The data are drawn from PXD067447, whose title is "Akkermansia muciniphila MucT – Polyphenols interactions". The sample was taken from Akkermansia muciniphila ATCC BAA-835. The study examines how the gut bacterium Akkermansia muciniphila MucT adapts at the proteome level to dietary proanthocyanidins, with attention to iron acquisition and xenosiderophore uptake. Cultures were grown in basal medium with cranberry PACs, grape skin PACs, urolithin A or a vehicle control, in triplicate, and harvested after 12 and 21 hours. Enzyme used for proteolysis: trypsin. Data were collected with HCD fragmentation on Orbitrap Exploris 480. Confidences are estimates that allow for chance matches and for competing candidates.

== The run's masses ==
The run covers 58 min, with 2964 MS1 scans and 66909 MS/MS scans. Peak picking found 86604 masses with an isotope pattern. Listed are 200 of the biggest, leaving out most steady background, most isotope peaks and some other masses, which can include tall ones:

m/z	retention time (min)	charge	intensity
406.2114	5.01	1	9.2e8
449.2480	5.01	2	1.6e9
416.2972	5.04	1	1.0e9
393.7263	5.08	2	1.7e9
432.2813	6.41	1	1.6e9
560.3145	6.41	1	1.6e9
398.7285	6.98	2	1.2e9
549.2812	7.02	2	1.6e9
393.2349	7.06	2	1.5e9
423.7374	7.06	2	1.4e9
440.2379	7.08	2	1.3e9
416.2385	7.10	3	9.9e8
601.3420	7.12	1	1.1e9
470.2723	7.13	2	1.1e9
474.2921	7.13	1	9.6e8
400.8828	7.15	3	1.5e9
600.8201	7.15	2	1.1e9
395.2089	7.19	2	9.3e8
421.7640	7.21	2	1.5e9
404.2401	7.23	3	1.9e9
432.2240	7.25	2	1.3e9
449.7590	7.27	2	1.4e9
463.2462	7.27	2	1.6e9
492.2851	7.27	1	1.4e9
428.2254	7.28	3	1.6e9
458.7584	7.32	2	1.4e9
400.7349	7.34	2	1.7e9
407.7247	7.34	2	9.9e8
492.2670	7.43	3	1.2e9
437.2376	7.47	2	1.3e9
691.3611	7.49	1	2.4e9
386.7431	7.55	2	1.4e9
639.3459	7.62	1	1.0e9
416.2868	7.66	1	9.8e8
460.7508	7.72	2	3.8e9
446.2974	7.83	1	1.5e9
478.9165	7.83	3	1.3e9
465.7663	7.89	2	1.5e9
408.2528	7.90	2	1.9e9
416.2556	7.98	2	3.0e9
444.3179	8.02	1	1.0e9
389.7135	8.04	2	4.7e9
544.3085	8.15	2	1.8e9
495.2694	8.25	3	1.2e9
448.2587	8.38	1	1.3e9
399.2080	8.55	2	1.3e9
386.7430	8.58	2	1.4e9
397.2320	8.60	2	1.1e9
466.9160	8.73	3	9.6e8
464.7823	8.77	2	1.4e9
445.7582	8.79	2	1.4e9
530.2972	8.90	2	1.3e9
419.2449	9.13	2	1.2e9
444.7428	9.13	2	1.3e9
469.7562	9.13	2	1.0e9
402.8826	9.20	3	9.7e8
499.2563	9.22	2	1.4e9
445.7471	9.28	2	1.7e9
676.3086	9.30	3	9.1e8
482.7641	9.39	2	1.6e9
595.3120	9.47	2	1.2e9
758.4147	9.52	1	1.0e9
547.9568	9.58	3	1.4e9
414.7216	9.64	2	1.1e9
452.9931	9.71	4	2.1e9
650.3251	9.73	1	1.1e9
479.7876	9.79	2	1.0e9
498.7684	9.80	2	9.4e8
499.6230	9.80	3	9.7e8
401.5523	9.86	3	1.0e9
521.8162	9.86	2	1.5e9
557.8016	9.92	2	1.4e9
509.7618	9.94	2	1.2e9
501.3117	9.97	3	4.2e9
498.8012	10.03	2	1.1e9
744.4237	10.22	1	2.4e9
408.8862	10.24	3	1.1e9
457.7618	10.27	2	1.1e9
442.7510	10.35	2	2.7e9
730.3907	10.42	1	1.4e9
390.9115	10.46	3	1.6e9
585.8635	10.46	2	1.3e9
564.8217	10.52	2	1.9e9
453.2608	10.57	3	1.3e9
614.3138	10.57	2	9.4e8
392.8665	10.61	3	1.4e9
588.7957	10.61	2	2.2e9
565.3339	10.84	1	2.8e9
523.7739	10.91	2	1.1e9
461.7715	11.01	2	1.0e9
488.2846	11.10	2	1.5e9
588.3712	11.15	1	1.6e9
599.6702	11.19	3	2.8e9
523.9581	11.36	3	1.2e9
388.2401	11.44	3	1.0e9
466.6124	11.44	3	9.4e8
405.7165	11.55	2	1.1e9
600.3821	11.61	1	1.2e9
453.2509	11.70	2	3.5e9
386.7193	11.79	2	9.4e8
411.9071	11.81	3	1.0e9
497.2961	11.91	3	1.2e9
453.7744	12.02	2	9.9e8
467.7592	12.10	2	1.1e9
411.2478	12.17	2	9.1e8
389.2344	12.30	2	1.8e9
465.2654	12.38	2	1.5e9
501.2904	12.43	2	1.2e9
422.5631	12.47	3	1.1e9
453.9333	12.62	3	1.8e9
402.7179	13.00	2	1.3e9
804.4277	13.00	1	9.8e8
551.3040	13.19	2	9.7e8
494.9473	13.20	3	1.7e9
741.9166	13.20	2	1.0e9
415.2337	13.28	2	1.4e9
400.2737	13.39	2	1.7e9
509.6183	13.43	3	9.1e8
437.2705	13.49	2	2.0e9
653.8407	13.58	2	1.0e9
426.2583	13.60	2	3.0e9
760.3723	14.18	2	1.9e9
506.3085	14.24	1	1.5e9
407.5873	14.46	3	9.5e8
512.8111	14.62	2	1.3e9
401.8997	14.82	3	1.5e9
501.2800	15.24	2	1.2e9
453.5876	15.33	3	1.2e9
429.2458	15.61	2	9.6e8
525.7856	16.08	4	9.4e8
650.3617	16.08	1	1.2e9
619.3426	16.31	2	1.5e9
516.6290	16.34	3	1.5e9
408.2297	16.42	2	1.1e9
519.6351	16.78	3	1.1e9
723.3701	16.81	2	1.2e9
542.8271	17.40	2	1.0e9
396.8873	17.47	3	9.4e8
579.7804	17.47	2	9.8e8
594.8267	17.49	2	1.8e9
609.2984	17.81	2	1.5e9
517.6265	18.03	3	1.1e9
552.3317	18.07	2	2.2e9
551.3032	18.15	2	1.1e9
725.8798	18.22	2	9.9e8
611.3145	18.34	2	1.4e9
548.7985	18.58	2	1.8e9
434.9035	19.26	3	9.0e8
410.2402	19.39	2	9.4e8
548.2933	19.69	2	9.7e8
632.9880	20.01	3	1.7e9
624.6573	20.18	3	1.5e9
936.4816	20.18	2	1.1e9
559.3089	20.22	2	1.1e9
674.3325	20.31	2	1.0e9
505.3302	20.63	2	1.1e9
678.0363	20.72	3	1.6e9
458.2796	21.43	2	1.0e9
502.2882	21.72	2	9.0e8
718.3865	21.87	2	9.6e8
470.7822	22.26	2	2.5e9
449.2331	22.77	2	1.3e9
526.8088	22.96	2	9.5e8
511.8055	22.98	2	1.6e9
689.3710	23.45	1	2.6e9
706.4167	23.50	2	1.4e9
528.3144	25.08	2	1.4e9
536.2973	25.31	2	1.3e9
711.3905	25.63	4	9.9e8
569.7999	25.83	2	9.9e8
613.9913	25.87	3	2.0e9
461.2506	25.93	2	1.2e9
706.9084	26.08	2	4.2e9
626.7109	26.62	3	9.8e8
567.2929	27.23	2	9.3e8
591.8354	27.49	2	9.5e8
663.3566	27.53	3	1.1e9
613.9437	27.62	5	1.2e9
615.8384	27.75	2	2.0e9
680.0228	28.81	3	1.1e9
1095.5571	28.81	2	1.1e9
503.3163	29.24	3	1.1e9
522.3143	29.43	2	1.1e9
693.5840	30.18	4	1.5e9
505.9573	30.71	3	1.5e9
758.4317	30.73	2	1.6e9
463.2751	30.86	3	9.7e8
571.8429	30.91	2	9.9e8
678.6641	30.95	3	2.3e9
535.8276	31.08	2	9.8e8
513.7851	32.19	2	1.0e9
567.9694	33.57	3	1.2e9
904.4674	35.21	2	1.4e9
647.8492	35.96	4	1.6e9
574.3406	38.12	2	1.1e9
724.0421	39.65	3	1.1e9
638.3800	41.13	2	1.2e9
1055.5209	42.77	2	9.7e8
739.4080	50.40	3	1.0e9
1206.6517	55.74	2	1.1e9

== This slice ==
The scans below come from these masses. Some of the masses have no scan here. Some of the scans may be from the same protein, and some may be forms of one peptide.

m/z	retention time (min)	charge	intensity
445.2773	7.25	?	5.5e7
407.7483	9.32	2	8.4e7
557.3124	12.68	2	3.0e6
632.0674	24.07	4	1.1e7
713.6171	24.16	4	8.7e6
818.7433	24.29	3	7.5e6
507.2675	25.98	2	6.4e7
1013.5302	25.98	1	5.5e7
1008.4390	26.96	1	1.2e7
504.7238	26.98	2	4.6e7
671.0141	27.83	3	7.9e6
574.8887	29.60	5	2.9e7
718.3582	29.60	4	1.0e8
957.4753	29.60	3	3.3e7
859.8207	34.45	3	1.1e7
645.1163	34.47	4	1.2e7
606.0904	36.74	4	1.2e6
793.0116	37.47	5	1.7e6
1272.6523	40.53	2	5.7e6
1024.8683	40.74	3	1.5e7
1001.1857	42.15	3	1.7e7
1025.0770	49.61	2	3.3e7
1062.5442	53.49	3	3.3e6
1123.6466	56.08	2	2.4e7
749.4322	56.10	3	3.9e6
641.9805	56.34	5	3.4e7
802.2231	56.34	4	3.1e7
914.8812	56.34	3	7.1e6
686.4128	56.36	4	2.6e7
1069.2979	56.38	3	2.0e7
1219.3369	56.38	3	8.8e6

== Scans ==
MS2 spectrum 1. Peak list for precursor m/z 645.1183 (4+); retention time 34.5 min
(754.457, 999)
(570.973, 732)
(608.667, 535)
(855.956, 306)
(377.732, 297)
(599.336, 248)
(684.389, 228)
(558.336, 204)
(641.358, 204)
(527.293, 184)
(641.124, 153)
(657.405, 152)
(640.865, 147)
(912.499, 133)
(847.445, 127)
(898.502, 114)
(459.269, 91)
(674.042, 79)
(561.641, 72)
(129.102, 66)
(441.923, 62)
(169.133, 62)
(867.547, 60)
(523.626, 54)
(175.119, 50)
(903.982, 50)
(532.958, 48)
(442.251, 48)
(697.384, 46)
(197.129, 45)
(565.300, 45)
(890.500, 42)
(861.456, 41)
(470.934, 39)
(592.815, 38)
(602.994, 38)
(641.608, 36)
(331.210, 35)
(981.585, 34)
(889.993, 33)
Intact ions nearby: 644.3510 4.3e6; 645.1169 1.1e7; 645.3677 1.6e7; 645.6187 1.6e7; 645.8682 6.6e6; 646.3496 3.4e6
Identified fragments:
ion	m/z
PV-CO internal	169.13
y1	175.12
PV internal	197.13
y3	331.21
y7++	377.73
b11+++	441.92
RRE internal	442.25
y4	459.27
b12+++	470.93
b5	527.29
b13+++	532.96
y5	558.34
b14+++	570.97
b15+++	608.67
y6	657.41
b17+++	674.04
y17+++	684.39
b12-NH3++	697.38
y7	754.46
b14-NH3++	847.45
b14++	855.96
y8	867.55
b15-NH3++	903.98
b15++	912.50
y9	981.59
Hits:
1) RLGAEIRREIESWNLPVVQGVR 99%
Source protein: Acetylornithine and succinylornithine aminotransferase (Amuc_0872, B2UQH0)

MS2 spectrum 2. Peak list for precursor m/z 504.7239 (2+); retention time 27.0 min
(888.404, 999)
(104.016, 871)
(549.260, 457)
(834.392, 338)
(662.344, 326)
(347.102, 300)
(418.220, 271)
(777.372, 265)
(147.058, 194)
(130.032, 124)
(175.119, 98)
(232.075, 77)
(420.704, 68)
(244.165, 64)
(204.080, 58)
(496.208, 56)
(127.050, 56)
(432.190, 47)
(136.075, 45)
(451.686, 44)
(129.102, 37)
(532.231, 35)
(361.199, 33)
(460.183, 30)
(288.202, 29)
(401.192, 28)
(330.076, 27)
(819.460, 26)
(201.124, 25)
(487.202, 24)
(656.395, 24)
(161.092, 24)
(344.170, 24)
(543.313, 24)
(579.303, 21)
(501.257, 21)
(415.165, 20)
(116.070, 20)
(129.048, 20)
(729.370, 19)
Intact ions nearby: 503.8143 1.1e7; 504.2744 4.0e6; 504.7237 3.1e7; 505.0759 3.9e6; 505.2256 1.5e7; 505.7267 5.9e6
Identified fragments:
ion	m/z
a1	147.06
y1	175.12
a2	204.08
b2	232.08
y2-NH3	344.17
b3	347.10
y2	361.20
y3-NH3	401.19
y3	418.22
a4	432.19
b4	460.18
prec-NH3++	496.21
y4-NH3	532.23
y4	549.26
y5	662.34
y6	777.37
y7	834.39
Hits:
1) C[Propionamide]GDIMGWR 90%
Source protein: Acetylornithine and succinylornithine aminotransferase (Amuc_0872, B2UQH0)

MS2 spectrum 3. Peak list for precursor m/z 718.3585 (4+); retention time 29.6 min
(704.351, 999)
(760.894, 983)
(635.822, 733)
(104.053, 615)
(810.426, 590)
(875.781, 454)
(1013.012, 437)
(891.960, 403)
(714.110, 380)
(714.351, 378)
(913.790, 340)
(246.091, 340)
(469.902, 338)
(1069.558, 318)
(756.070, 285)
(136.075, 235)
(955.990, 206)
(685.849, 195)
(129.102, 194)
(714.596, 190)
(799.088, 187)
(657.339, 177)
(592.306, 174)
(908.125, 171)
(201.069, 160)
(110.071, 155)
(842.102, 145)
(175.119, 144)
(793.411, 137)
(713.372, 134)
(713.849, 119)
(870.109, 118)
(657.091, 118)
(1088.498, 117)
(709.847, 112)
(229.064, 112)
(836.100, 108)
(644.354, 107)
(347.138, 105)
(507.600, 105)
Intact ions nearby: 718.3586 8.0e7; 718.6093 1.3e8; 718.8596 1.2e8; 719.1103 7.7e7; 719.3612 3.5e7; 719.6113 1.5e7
Identified fragments:
ion	m/z
immonium M	104.05
immonium H	110.07
immonium Y	136.08
y1	175.12
b2-NH3	229.06
b2	246.09
b3	347.14
y12+++	469.90
y13+++	507.60
y10++	592.31
y11++	635.82
y6	644.35
y22++++	657.09
y22++++ 13C	657.34
y12++	704.35
y18+++	713.37
prec-H2O++++	713.85
y19+++	756.07
y13++	760.89
y20+++	799.09
y14++	810.43
y21+++	842.10
y22+++	875.78
y15++	891.96
y23+++	913.79
y16++	955.99
y17++	1013.01
y18++	1069.56
b9	1088.50
Hits:
1) MNTEEKLNQYVLHSYGRYPMAAVR 99%
Source protein: Acetylornithine and succinylornithine aminotransferase (Amuc_0872, B2UQH0)

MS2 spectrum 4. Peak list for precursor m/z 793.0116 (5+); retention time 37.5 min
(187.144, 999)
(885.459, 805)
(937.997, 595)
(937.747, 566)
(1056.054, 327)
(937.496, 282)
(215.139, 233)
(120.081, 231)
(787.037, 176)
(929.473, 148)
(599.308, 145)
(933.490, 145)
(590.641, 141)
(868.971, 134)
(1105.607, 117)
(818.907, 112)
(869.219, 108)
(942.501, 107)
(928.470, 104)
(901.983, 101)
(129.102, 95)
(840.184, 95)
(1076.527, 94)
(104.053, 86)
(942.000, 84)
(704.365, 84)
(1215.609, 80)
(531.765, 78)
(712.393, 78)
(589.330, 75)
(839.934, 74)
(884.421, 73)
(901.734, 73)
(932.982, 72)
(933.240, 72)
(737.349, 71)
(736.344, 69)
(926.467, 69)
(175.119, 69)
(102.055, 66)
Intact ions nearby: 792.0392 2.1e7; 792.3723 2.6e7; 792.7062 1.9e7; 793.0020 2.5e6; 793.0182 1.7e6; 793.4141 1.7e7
Identified fragments:
ion	m/z
immonium E	102.06
immonium M	104.05
immonium F	120.08
y1	175.12
a2	187.14
b2	215.14
y9++	531.77
y5	589.33
y15+++	590.64
y6	704.37
y15++	885.46
b26+++	929.47
y16-NH3++	933.49
y16++	942.00
y16++ 13C	942.50
y18++	1056.05
y21++	1215.61
Hits:
1) TLGSMSATGQDKIKIGFDPMLPGFRHLPFNDLETAR 90%
Source protein: Acetylornithine and succinylornithine aminotransferase (Amuc_0872, B2UQH0)
Probable co-eluting peptide: DRMGYLFEEGTFSEIGMHVR, 3+, precursor 792.04. Ions: y5 599.31, y6 712.39, b6 736.34, y8 928.47

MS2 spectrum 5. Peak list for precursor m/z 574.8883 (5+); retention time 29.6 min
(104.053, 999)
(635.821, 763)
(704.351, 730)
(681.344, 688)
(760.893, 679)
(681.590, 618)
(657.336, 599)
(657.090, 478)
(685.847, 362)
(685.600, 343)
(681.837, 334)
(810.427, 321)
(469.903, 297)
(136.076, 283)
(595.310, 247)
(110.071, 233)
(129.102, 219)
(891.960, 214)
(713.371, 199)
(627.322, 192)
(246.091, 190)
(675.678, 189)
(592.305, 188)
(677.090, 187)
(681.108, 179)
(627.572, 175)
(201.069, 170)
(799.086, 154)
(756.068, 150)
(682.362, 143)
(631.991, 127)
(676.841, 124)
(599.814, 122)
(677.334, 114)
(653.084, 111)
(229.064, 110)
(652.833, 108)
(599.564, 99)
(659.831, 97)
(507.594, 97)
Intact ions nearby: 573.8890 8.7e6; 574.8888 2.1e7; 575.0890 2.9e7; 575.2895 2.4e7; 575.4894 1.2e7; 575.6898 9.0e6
The same neutral mass as scan 3, at another charge and at about the same time. The peaks in common include that scan's y12+++, y13++, y13+++, y14++, y15++, y18+++, y19+++ and y20+++.
Identified fragments:
ion	m/z
immonium M	104.05
immonium H	110.07
immonium Y	136.08
b2-NH3	229.06
b2	246.09
y12+++	469.90
y13+++	507.59
y10++	592.31
y6-NH3	627.32
y11++	635.82
y17+++	675.68
y12++	704.35
y18+++	713.37
y19+++	756.07
y13++	760.89
y20+++	799.09
y14++	810.43
y15++	891.96
Hits:
1) MNTEEKLNQYVLHSYGRYPMAAVR 90%
Source protein: Acetylornithine and succinylornithine aminotransferase (Amuc_0872, B2UQH0)

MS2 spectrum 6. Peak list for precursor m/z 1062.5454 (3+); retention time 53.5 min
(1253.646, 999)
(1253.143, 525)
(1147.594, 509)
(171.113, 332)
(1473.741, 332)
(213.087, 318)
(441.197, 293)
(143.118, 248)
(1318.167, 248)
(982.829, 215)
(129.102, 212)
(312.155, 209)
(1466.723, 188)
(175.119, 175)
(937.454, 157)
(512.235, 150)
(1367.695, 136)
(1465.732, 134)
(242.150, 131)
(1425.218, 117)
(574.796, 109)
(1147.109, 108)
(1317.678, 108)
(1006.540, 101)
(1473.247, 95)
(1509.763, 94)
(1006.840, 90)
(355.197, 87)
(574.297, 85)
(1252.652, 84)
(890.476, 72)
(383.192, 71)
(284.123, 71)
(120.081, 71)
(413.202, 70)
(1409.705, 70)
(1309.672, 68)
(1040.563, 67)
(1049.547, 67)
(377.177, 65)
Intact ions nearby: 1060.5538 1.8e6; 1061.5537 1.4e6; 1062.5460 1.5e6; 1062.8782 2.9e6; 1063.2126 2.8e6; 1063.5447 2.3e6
Identified fragments:
ion	m/z
immonium F	120.08
a2	143.12
b2	171.11
y1	175.12
b3	242.15
APD internal	284.12
PDV internal	312.16
y3	377.18
VAPD internal	383.19
PDVE internal	441.20
y10++	574.30
y10++ 13C	574.80
y8	937.45
y10	1147.59
y24++	1252.65
y14	1465.73
y14 13C	1466.72
Hits:
1) AVAPDVEPDGISWAKALGGGFPIGGFWISDR 90%
Source protein: Acetylornithine and succinylornithine aminotransferase (Amuc_0872, B2UQH0)

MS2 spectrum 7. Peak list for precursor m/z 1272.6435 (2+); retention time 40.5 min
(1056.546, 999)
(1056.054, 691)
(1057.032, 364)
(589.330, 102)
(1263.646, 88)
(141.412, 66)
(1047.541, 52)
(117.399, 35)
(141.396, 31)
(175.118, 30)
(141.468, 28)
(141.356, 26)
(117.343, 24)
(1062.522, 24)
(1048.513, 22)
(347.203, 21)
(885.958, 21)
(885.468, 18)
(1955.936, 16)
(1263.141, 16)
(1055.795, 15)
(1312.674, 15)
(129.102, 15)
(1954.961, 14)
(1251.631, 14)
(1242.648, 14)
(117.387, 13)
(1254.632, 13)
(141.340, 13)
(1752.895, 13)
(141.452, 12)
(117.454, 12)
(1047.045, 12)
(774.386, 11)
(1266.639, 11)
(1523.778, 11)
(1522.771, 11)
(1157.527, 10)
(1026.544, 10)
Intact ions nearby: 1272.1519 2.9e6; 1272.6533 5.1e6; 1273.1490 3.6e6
Identified fragments:
ion	m/z
y1	175.12
y3	347.20
y5	589.33
b7	774.39
y15++	885.47
y18-H2O++	1047.05
y18-NH3++	1047.54
y18++	1056.05
y9	1062.52
prec-H2O++	1263.14
prec-NH3++	1263.65
y11	1312.67
y15-NH3	1752.90
b17	1954.96
Hits:
1) IGFDPMLPGFRHLPFNDLETAR isolated at M+1 40%
Source protein: Acetylornithine and succinylornithine aminotransferase (Amuc_0872, B2UQH0), if the peptide is right

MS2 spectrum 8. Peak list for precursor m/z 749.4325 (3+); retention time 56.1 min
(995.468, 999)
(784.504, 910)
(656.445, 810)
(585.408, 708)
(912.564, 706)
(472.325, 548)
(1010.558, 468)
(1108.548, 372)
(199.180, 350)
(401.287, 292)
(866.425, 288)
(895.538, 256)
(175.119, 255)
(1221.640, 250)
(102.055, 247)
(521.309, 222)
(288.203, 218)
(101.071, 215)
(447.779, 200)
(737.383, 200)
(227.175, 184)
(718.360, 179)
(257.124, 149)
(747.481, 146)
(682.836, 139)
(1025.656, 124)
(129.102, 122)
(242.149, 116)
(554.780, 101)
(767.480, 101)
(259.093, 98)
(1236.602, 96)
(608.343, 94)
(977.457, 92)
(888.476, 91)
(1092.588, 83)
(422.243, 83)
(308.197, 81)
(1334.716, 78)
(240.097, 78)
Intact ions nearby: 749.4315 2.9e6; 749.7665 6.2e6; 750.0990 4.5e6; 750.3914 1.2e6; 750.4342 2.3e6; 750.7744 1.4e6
Identified fragments:
ion	m/z
immonium Q	101.07
immonium E	102.06
y1	175.12
a2	199.18
b2	227.18
IQ internal	242.15
QQ internal	257.12
EE internal	259.09
y2	288.20
LPP internal	308.20
y3	401.29
PPLN internal	422.24
y4	472.33
PPLNV internal	521.31
y5	585.41
PPLNVS internal	608.34
y6	656.45
b7	747.48
y7-NH3	767.48
y7	784.50
y8-NH3	895.54
y8	912.56
y18++	1010.56
y9	1025.66
b10	1092.59
b11	1221.64
b12	1334.72
Hits:
1) LLPPLNVSEEEIQQALAIIR 99%
Source protein: Acetylornithine and succinylornithine aminotransferase (Amuc_0872, B2UQH0)

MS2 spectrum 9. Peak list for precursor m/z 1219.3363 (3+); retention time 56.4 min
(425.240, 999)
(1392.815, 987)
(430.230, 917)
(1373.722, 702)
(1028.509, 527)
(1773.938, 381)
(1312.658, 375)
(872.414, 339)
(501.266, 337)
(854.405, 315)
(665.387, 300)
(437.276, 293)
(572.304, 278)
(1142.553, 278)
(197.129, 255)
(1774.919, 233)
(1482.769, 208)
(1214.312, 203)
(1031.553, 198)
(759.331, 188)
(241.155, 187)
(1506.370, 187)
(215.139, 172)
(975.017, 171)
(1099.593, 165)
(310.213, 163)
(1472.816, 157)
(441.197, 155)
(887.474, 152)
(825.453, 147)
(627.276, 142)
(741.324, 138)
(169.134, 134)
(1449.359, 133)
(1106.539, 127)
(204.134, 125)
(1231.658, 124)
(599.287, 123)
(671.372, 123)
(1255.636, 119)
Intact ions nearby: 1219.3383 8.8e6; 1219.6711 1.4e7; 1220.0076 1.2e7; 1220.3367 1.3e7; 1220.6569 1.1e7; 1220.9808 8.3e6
Identified fragments:
ion	m/z
PV-CO internal	169.13
PV internal	197.13
y2	204.13
a2	215.14
LPV internal	310.21
y4	430.23
b4-H2O	441.20
y5	501.27
y6	572.30
PEMVAA internal	599.29
b5-H2O	627.28
y7	671.37
b6-H2O	741.32
b6	759.33
b7-H2O	854.41
b7	872.41
y10	1028.51
y11	1142.55
y12	1255.64
y13	1312.66
y15	1482.77
y30++	1506.37
Hits:
1) EIESWNLPVVQGVRGLGLLLGIGLNPEMVAAPEGK 90%
Source protein: Acetylornithine and succinylornithine aminotransferase (Amuc_0872, B2UQH0)

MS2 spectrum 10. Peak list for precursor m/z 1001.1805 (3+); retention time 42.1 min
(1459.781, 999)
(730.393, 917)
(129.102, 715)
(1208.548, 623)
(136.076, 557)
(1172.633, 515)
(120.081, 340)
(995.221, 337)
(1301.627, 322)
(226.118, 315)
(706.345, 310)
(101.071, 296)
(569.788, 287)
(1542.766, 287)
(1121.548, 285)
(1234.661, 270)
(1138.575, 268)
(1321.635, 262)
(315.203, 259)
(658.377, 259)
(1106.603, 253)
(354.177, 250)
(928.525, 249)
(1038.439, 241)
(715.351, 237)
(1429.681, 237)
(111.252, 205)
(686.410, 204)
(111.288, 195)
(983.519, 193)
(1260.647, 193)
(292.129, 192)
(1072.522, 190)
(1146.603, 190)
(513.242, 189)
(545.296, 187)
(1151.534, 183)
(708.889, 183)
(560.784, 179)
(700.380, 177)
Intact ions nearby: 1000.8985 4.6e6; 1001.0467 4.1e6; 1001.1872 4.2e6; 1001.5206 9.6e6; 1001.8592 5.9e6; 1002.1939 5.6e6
Identified fragments:
ion	m/z
a1	101.07
immonium F	120.08
y1-H2O	129.10
immonium Y	136.08
PQ internal	226.12
YQ internal	292.13
b4-H2O	354.18
b10++	513.24
y10-NH3++	545.30
b11-H2O++	560.78
b11++	569.79
b13-H2O++	706.35
b13++	715.35
y13++	730.39
y10	1106.60
b11-NH3	1121.55
b11	1138.58
y11	1234.66
b12	1301.63
b13	1429.68
y13	1459.78
b14	1542.77
Hits:
1) QAATLVHCSNLYQIPQQADLAEFIVTK 90%
Source protein: Acetylornithine and succinylornithine aminotransferase (Amuc_0872, B2UQH0)

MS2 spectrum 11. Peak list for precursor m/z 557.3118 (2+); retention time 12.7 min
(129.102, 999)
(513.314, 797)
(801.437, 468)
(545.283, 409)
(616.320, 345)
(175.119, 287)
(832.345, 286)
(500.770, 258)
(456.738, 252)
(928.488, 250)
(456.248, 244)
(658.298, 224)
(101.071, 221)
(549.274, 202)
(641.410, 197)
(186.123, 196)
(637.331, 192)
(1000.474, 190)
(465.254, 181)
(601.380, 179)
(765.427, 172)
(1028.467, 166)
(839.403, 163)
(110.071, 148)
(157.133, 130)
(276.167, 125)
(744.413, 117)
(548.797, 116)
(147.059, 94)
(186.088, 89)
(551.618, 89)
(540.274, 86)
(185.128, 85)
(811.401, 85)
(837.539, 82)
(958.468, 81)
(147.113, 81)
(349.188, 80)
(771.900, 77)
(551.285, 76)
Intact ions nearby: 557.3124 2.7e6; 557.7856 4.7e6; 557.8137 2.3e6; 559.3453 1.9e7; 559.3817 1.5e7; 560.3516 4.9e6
Identified fragments:
ion	m/z
immonium Q	101.07
a2	157.13
y1	175.12
b2	185.13
b6-H2O++	276.17
y8-H2O++	456.25
y8-NH3++	456.74
y8++	465.25
y9++	500.77
y4	545.28
prec-NH3++	548.80
y5	616.32
y6	744.41
y7	801.44
Hits:
1) LAQGKAPSWR 99%
Source protein: Phosphopantothenate--cysteine ligase (Amuc_0471, B2UNT9)

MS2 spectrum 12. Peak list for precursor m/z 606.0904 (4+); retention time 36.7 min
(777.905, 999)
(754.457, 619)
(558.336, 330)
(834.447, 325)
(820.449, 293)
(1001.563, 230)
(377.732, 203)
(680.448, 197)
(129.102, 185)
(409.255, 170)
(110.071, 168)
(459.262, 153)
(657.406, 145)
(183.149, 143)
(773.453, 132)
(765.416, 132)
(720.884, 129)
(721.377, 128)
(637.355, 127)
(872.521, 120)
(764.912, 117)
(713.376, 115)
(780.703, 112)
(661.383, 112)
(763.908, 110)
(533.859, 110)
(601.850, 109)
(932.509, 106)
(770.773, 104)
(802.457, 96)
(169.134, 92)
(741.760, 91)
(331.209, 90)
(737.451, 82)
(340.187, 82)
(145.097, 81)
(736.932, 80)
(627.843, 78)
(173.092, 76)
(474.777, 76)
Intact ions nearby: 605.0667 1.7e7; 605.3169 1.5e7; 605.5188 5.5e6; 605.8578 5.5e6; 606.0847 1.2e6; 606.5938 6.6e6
Against scan 1, the neutral mass is about 156.11 Da lighter. The peaks in common include scan 1's y3, y5, y6, y7 and y7++. Shifted by that mass, divided by the ion's charge: that scan's b14++ to 777.91 (b13++ here), b15++ to 834.45 (b14++ here).
Identified fragments:
ion	m/z
y3	331.21
y7++	377.73
y5	558.34
b11++	627.84
y6	657.41
b12++	720.88
y7	754.46
b13++	777.91
b14++	834.45
b16++	932.51
Hits:
1) LGAEIRREIESWNLPVVQGVR 90%
Source protein: Acetylornithine and succinylornithine aminotransferase (Amuc_0872, B2UQH0)

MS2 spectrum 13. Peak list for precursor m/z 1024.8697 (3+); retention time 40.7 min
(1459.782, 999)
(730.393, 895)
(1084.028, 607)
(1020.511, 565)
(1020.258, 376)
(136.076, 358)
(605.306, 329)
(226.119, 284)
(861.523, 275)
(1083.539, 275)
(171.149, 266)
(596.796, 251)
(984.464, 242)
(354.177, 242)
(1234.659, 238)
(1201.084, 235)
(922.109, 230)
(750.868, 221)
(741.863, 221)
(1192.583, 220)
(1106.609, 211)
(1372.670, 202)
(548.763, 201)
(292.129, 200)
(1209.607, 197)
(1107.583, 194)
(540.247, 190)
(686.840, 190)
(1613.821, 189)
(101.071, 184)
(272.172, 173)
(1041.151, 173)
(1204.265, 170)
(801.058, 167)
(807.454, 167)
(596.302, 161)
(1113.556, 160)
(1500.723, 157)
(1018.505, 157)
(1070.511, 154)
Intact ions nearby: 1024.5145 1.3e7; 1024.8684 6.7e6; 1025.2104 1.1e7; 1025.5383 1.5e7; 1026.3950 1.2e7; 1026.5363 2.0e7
Identified fragments:
ion	m/z
a1	101.07
immonium Y	136.08
PQ internal	226.12
YQ internal	292.13
b4-H2O	354.18
b10-NH3++	540.25
b10++	548.76
b11-H2O++	596.30
b11-NH3++	596.80
b11++	605.31
b12++	686.84
y13++	730.39
b13-H2O++	741.86
b13++	750.87
y7	807.45
y10	1106.61
b11-NH3	1192.58
b11	1209.61
y11	1234.66
b12	1372.67
y13	1459.78
b13	1500.72
b14	1613.82
Hits:
1) QAATLVHC[Propionamide]SNLYQIPQQADLAEFIVTK 35%
Source protein: Acetylornithine and succinylornithine aminotransferase (Amuc_0872, B2UQH0), if the peptide is right

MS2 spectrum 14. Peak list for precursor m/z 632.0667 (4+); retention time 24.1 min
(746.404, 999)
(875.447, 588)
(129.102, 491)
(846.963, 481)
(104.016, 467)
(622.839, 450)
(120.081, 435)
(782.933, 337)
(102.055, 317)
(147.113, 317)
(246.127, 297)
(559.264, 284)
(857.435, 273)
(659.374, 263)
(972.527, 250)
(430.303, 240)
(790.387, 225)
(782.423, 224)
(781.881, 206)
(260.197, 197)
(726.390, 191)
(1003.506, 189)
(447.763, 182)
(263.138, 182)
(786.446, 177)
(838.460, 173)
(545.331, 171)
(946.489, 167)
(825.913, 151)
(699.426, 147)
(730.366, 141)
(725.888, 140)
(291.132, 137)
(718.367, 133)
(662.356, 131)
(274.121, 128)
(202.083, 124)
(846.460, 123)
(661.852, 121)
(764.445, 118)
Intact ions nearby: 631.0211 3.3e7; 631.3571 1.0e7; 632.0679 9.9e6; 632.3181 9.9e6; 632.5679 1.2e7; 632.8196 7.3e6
Identified fragments:
ion	m/z
immonium E	102.06
immonium F	120.08
y1-H2O	129.10
y1	147.11
SN internal	202.08
a2	246.13
y2	260.20
b2	274.12
y4	430.30
y5	545.33
b4	559.26
y6	659.37
b12++	718.37
y7	746.40
b14-NH3++	781.88
b14++	790.39
b15++	825.91
y8-H2O	857.44
y8	875.45
y9	946.49
y10	1003.51
Hits:
1) C[Propionamide]VERPGKVFFSNSGAESNDGLIK 75%
Source protein: Acetylornithine and succinylornithine aminotransferase (Amuc_0872, B2UQH0), if the peptide is right

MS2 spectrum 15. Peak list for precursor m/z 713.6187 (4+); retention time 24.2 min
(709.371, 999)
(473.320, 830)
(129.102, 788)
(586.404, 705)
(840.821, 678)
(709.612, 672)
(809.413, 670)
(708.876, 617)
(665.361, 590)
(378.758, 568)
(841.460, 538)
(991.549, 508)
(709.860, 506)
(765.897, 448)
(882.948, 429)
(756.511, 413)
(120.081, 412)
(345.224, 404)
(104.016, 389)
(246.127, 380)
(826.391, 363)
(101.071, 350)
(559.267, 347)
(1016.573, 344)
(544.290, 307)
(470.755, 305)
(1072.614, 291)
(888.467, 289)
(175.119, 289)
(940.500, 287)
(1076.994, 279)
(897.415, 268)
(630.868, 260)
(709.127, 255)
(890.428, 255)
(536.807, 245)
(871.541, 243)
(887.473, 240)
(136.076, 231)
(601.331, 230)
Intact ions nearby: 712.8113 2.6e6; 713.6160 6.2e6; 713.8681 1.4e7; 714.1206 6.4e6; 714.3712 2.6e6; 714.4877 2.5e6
Identified fragments:
ion	m/z
immonium F	120.08
y1	175.12
a2	246.13
y3	345.22
y7++	378.76
b8++	470.76
y4	473.32
y10++	536.81
b9++	544.29
b4	559.27
y5	586.40
y11++	601.33
y13++	665.36
y14++	708.88
y14++ 13C	709.37
y7	756.51
y15++	765.90
y16++	809.41
y8	871.54
y17++	882.95
b16++	890.43
b8	940.50
y10	1072.61
b20++	1076.99
Hits:
1) C[Propionamide]VERPGKVFFSNSGAESNDGLIKVAR 70%
Source protein: Acetylornithine and succinylornithine aminotransferase (Amuc_0872, B2UQH0), if the peptide is right

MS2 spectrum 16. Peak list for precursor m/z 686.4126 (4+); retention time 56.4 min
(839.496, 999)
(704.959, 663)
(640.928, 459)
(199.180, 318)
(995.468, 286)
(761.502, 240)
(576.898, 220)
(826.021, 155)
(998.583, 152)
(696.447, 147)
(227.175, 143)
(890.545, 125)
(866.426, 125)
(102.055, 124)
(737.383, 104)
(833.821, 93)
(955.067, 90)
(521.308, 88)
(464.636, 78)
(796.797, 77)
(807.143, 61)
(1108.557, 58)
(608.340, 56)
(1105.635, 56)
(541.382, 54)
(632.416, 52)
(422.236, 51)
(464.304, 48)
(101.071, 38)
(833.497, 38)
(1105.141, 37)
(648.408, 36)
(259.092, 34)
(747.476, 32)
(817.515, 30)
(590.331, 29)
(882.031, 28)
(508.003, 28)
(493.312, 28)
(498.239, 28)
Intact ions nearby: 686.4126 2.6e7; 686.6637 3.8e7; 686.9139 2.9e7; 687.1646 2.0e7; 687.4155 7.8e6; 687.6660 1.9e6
Identified fragments:
ion	m/z
immonium Q	101.07
immonium E	102.06
a2	199.18
b2	227.18
EE internal	259.09
y13+++	508.00
PPLNV internal	521.31
y9++	541.38
y10++	576.90
PPLNVS internal	608.34
y11-NH3++	632.42
y11++	640.93
b6	648.41
y12-NH3++	696.45
y12++	704.96
b7	747.48
y13++	761.50
y21+++	807.14
y14-NH3++	817.52
y14++	826.02
y22+++	839.50
y15-NH3++	882.03
y15++	890.55
y16++	955.07
y17++	998.58
y19++	1105.14
b20-H2O++	1105.64
Hits:
1) LLPPLNVSEEEIQQALAIIRRVLK 99%
Source protein: Acetylornithine and succinylornithine aminotransferase (Amuc_0872, B2UQH0)

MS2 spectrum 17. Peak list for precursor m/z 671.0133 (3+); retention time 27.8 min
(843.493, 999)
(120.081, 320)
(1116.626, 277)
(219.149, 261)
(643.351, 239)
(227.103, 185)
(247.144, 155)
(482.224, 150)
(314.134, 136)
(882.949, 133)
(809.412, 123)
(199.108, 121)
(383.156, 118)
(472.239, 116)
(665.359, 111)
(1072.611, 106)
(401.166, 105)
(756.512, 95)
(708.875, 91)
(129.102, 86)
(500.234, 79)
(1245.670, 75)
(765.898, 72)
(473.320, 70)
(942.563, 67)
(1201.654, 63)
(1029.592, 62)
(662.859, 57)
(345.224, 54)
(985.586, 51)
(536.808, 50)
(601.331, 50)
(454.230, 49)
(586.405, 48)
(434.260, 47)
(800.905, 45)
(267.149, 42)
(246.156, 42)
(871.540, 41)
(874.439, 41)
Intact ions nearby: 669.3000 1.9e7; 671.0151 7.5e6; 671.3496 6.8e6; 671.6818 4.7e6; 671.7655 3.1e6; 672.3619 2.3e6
Identified fragments:
ion	m/z
immonium F	120.08
a2	219.15
y2	246.16
b2	247.14
y3	345.22
y4	473.32
y10++	536.81
y5	586.41
y11++	601.33
y13++	665.36
y14++	708.88
y7	756.51
y15++	765.90
y16-NH3++	800.91
y16++	809.41
y8	871.54
b17-H2O++	874.44
y17++	882.95
y9	985.59
y10	1072.61
y11	1201.65
Hits:
1) VFFSNSGAESNDGLIKVAR 99%
Source protein: Acetylornithine and succinylornithine aminotransferase (Amuc_0872, B2UQH0)

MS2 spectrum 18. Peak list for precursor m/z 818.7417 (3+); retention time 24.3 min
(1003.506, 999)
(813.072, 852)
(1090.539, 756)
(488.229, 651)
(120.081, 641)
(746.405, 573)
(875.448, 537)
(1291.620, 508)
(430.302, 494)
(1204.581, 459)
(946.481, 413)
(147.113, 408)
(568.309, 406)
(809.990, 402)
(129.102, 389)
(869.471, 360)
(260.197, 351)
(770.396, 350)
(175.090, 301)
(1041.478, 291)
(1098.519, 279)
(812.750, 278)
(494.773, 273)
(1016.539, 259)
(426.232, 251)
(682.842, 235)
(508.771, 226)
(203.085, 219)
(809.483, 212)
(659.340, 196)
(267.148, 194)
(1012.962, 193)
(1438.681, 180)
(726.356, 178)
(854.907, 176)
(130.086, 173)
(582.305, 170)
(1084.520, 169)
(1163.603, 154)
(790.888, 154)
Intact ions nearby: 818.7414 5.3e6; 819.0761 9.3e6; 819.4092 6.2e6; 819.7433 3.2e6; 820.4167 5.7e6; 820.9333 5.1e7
Identified fragments:
ion	m/z
immonium F	120.08
y1-H2O	129.10
y1-NH3	130.09
y1	147.11
a2	175.09
b2	203.09
y2	260.20
b8-H2O++	426.23
y4	430.30
b4	488.23
b9++	508.77
b10++	582.31
b12++	682.84
b13++	726.36
y7	746.41
b7	770.40
prec-NH3+++	813.07
b16++	854.91
b8	869.47
y8	875.45
y9	946.48
y10	1003.51
b19++	1012.96
b9	1016.54
b20++	1041.48
y11	1090.54
b10	1163.60
y12	1204.58
y13	1291.62
y14	1438.68
Hits:
1) CVERPGKVFFSNSGAESNDGLIK 99%
Source protein: Acetylornithine and succinylornithine aminotransferase (Amuc_0872, B2UQH0)

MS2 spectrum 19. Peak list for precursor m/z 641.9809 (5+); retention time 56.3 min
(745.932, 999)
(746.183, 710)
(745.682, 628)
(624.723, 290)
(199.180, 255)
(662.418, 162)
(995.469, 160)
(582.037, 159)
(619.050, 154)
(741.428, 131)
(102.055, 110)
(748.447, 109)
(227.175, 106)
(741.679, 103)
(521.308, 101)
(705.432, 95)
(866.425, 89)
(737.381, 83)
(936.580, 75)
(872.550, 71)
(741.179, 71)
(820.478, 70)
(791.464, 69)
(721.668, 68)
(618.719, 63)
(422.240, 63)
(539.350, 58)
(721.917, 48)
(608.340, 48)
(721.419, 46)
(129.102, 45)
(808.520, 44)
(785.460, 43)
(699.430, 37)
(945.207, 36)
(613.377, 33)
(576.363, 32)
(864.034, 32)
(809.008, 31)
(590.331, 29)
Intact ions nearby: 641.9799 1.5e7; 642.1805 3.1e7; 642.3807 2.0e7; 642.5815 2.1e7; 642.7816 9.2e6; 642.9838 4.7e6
Relative to scan 16, this peptide measures about 463.25 Da heavier. Shared peaks include scan 16's b2. Shifted by that mass, divided by the ion's charge: that scan's y10++ to 808.52 (y14++ here), y11++ to 872.55 (y15++ here), y12++ to 936.58 (y16++ here), y13+++ to 662.42 (y17+++ here).
Identified fragments:
ion	m/z
immonium E	102.06
y1-H2O	129.10
a2	199.18
b2	227.18
PPLN internal	422.24
PPLNV internal	521.31
y14+++	539.35
y15+++	582.04
PPLNVS internal	608.34
y16+++	624.72
y17+++	662.42
y18+++	705.43
y19+++	748.45
y20+++	791.46
y14++	808.52
y21+++	820.48
y15-NH3++	864.03
y15++	872.55
y16++	936.58
Hits:
1) LLPPLNVSEEEIQQALAIIRRVLKTYAK 90%
Source protein: Acetylornithine and succinylornithine aminotransferase (Amuc_0872, B2UQH0)

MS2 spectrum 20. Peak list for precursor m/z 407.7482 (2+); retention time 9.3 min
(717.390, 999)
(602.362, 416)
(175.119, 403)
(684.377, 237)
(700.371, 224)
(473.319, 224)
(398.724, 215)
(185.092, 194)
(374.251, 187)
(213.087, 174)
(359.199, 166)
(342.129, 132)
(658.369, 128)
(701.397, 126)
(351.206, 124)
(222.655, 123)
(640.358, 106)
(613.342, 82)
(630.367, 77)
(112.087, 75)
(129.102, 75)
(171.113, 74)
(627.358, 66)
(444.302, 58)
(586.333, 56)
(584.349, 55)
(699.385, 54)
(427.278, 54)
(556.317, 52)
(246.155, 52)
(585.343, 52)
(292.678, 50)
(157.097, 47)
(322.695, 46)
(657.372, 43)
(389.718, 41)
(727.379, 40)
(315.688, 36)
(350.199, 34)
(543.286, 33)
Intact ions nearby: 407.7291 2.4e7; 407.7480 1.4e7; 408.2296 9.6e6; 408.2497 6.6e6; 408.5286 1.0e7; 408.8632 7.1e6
Identified fragments:
ion	m/z
immonium R-NH3	112.09
b2	171.11
y1	175.12
y5++	322.70
y6++	351.21
y3-NH3	427.28
y3	444.30
y4-NH3	556.32
y5-NH3	627.36
y6-NH3	684.38
y6	701.40
Hits:
1) LGAEIRR 99%
Source protein: Acetylornithine and succinylornithine aminotransferase (Amuc_0872, B2UQH0)

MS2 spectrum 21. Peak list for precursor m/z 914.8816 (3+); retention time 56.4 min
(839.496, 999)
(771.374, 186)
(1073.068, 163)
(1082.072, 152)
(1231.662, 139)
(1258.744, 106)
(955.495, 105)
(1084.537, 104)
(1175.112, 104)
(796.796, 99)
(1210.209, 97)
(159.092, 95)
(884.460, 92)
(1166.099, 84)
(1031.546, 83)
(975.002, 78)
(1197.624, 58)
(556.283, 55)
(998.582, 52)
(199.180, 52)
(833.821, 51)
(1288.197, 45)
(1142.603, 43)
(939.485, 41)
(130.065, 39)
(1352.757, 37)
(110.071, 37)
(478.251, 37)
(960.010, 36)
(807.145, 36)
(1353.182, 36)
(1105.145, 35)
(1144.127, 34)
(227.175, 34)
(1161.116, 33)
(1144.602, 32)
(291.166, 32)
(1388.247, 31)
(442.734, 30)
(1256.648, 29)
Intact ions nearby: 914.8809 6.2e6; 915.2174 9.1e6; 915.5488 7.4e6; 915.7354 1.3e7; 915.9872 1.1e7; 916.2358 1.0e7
The same neutral mass as scan 16, at another charge and at about the same time. Recurring here: scan 16's b2, y17++, y19++, y21+++ and y22+++.
Identified fragments:
ion	m/z
a2	199.18
b2	227.18
y21+++	807.15
y22+++	839.50
y17++	998.58
y19++	1105.15
y21++	1210.21
y22++	1258.74
Hits:
1) LLPPLNVSEEEIQQALAIIRRVLK 60%
Source protein: Acetylornithine and succinylornithine aminotransferase (Amuc_0872, B2UQH0), if the peptide is right
Probable co-eluting peptide: ETSLIRDVLDNLELEHALTWLLEAISQHQSGK, 4+, precursor 915.48. Ions: y3 291.17, y5 556.28, y7 771.37, y8 884.46, y9 955.50, y10 1084.54, b10 1142.60, y11 1197.62, b11 1256.65

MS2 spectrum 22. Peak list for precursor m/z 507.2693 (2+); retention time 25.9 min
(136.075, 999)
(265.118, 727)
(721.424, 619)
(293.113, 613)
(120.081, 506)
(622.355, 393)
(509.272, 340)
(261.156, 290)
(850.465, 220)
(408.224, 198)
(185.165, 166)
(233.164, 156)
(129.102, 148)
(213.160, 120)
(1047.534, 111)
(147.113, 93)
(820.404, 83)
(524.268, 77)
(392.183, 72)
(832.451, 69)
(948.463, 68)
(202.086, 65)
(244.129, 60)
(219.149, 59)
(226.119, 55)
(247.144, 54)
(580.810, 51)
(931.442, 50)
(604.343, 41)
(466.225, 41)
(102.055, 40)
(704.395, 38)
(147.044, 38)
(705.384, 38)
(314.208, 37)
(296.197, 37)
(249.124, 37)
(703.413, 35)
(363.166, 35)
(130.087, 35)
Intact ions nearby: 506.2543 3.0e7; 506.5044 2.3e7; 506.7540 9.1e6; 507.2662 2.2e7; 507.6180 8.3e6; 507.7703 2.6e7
Identified fragments:
ion	m/z
immonium E	102.06
immonium F	120.08
y1-H2O	129.10
y1-NH3	130.09
immonium Y	136.08
y1	147.11
VL-CO internal	185.17
VL internal	213.16
y2-NH3	244.13
TF internal	249.12
y2	261.16
a2	265.12
b2	293.11
VLT-H2O internal	296.20
VLT internal	314.21
TFN internal	363.17
b3	392.18
y3	408.22
y4	509.27
y5-H2O	604.34
y5	622.36
y6-H2O	703.41
y6-NH3	704.40
y6	721.42
y7-H2O	832.45
y7	850.47
Hits:
1) YEVLTFNK 99%
Source protein: Acetylornithine and succinylornithine aminotransferase (Amuc_0872, B2UQH0)

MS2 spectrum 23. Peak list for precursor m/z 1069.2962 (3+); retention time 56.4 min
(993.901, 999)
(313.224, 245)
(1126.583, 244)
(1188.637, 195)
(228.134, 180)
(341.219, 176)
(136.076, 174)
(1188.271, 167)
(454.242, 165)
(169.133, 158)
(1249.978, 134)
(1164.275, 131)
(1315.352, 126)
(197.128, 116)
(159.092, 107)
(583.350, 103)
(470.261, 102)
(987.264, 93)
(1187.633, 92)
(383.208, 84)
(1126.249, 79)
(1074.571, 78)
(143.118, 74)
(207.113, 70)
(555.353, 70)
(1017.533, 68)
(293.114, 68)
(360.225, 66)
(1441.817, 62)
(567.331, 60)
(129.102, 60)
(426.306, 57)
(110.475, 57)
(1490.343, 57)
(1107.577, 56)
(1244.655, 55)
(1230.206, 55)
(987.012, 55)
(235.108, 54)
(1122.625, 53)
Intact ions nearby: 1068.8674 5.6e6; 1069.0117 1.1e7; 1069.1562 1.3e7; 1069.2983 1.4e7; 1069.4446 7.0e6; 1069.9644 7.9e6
Identified fragments:
ion	m/z
y1-H2O	129.10
immonium Y	136.08
y26+++	993.90
b10-H2O	1074.57
y21++	1230.21
y25++	1441.82
y26++	1490.34
Hits:
1) LLPPLNVSEEEIQQALAIIRRVLKTYAK 60%
Source protein: Acetylornithine and succinylornithine aminotransferase (Amuc_0872, B2UQH0), if the peptide is right

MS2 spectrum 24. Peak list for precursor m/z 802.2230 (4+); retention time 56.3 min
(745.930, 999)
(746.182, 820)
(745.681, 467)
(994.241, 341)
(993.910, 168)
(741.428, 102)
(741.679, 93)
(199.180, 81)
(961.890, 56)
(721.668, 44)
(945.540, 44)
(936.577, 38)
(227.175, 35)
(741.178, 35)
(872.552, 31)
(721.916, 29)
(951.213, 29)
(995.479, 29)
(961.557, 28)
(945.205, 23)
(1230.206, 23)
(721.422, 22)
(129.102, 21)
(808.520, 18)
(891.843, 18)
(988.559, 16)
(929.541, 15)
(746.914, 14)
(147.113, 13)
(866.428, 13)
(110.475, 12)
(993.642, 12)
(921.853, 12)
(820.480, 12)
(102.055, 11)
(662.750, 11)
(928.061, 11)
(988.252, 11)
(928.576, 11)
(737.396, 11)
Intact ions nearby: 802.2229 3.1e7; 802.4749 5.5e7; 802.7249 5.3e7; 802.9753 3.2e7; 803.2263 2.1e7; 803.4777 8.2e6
Same neutral mass as scan 19, in a different charge state and at about the same time. The peaks in common include scan 19's b2, y14++, y15++, y16++ and y21+++.
Identified fragments:
ion	m/z
immonium E	102.06
y1-H2O	129.10
y1	147.11
a2	199.18
b2	227.18
y25++++	721.42
y25++++ 13C	721.67
y25++++ 13C2	721.92
y26++++	745.68
y26++++ 13C	745.93
y26++++ 13C2	746.18
y14++	808.52
y21+++	820.48
y15++	872.55
y16-NH3++	928.06
y16++	936.58
b9-H2O	945.54
y25+++	961.56
y25+++ 13C	961.89
y26+++	993.91
y26+++ 13C	994.24
y21++	1230.21
Hits:
1) LLPPLNVSEEEIQQALAIIRRVLKTYAK 90%
Source protein: Acetylornithine and succinylornithine aminotransferase (Amuc_0872, B2UQH0)

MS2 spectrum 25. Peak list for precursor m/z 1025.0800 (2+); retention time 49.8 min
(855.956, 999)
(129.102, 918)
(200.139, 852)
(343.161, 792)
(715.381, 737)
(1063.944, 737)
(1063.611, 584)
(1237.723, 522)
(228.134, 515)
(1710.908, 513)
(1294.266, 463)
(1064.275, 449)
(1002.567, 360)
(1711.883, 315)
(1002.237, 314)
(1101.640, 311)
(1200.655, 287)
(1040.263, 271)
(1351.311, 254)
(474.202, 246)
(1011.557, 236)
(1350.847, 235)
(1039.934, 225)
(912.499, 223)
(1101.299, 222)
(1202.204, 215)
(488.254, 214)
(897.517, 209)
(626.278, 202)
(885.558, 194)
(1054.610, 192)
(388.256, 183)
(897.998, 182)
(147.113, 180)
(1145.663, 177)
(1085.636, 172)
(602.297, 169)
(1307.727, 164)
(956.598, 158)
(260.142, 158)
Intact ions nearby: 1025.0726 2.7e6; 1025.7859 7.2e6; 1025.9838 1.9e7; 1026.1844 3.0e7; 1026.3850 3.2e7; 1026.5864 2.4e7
Identified fragments:
ion	m/z
y1-H2O	129.10
y1	147.11
a3	200.14
b3	228.13
Hits:
1) GLGLLLGIGLNPEMVAAPEGK 45%
2) PGGRRVYSEPMIIFVLSK 20%
Source protein: Acetylornithine and succinylornithine aminotransferase (Amuc_0872, B2UQH0), if the peptide is right

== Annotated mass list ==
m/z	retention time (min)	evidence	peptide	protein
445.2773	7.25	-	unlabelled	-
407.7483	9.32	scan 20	LGAEIRR	Acetylornithine and succinylornithine aminotransferase (B2UQH0)
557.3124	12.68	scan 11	LAQGKAPSWR	Phosphopantothenate--cysteine ligase (B2UNT9)
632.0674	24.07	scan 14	C[Propionamide]VERPGKVFFSNSGAESNDGLIK (uncertain)	Acetylornithine and succinylornithine aminotransferase (B2UQH0), if the peptide is right
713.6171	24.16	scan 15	C[Propionamide]VERPGKVFFSNSGAESNDGLIKVAR (uncertain)	Acetylornithine and succinylornithine aminotransferase (B2UQH0), if the peptide is right
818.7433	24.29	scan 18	CVERPGKVFFSNSGAESNDGLIK	Acetylornithine and succinylornithine aminotransferase (B2UQH0)
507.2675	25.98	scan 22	YEVLTFNK	Acetylornithine and succinylornithine aminotransferase (B2UQH0)
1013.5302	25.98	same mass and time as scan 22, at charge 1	YEVLTFNK	Acetylornithine and succinylornithine aminotransferase (B2UQH0)
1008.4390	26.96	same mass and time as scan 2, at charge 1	C[Propionamide]GDIMGWR	Acetylornithine and succinylornithine aminotransferase (B2UQH0)
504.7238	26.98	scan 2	C[Propionamide]GDIMGWR	Acetylornithine and succinylornithine aminotransferase (B2UQH0)
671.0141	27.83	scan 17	VFFSNSGAESNDGLIKVAR	Acetylornithine and succinylornithine aminotransferase (B2UQH0)
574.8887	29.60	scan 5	MNTEEKLNQYVLHSYGRYPMAAVR	Acetylornithine and succinylornithine aminotransferase (B2UQH0)
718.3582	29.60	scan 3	MNTEEKLNQYVLHSYGRYPMAAVR	Acetylornithine and succinylornithine aminotransferase (B2UQH0)
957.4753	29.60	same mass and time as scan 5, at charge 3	MNTEEKLNQYVLHSYGRYPMAAVR	Acetylornithine and succinylornithine aminotransferase (B2UQH0)
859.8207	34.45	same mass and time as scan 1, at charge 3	RLGAEIRREIESWNLPVVQGVR	Acetylornithine and succinylornithine aminotransferase (B2UQH0)
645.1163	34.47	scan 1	RLGAEIRREIESWNLPVVQGVR	Acetylornithine and succinylornithine aminotransferase (B2UQH0)
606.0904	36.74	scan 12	LGAEIRREIESWNLPVVQGVR	Acetylornithine and succinylornithine aminotransferase (B2UQH0)
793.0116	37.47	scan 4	TLGSMSATGQDKIKIGFDPMLPGFRHLPFNDLETAR	Acetylornithine and succinylornithine aminotransferase (B2UQH0)
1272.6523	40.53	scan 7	IGFDPMLPGFRHLPFNDLETAR isolated at M+1 (only a guess)	Acetylornithine and succinylornithine aminotransferase (B2UQH0), if the peptide is right
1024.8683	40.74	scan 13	QAATLVHC[Propionamide]SNLYQIPQQADLAEFIVTK (only a guess)	Acetylornithine and succinylornithine aminotransferase (B2UQH0), if the peptide is right
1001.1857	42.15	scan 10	QAATLVHCSNLYQIPQQADLAEFIVTK	Acetylornithine and succinylornithine aminotransferase (B2UQH0)
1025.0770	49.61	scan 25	GLGLLLGIGLNPEMVAAPEGK (only a guess)	Acetylornithine and succinylornithine aminotransferase (B2UQH0), if the peptide is right
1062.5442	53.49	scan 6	AVAPDVEPDGISWAKALGGGFPIGGFWISDR	Acetylornithine and succinylornithine aminotransferase (B2UQH0)
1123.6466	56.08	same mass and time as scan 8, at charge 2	LLPPLNVSEEEIQQALAIIR	Acetylornithine and succinylornithine aminotransferase (B2UQH0)
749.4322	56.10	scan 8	LLPPLNVSEEEIQQALAIIR	Acetylornithine and succinylornithine aminotransferase (B2UQH0)
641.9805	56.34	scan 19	LLPPLNVSEEEIQQALAIIRRVLKTYAK	Acetylornithine and succinylornithine aminotransferase (B2UQH0)
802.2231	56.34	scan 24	LLPPLNVSEEEIQQALAIIRRVLKTYAK	Acetylornithine and succinylornithine aminotransferase (B2UQH0)
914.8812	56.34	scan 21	LLPPLNVSEEEIQQALAIIRRVLK (uncertain)	Acetylornithine and succinylornithine aminotransferase (B2UQH0), if the peptide is right
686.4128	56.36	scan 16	LLPPLNVSEEEIQQALAIIRRVLK	Acetylornithine and succinylornithine aminotransferase (B2UQH0)
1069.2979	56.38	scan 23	LLPPLNVSEEEIQQALAIIRRVLKTYAK (uncertain)	Acetylornithine and succinylornithine aminotransferase (B2UQH0), if the peptide is right
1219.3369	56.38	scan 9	EIESWNLPVVQGVRGLGLLLGIGLNPEMVAAPEGK	Acetylornithine and succinylornithine aminotransferase (B2UQH0)

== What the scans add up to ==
- Scans 1, 2, 3, 4, 5, 6, 8, 9, 10, 12, 16, 17, 18, 19, 20, 22 and 24: 15 peptides of Acetylornithine and succinylornithine aminotransferase (Amuc_0872, B2UQH0). These scans cover residues 1-24, 64-116, 131-138, 144-179, 234-272, 322-364 and 391-418 of its 418 residues. Scans 7, 13, 14, 15, 21, 23 and 25 may belong here too.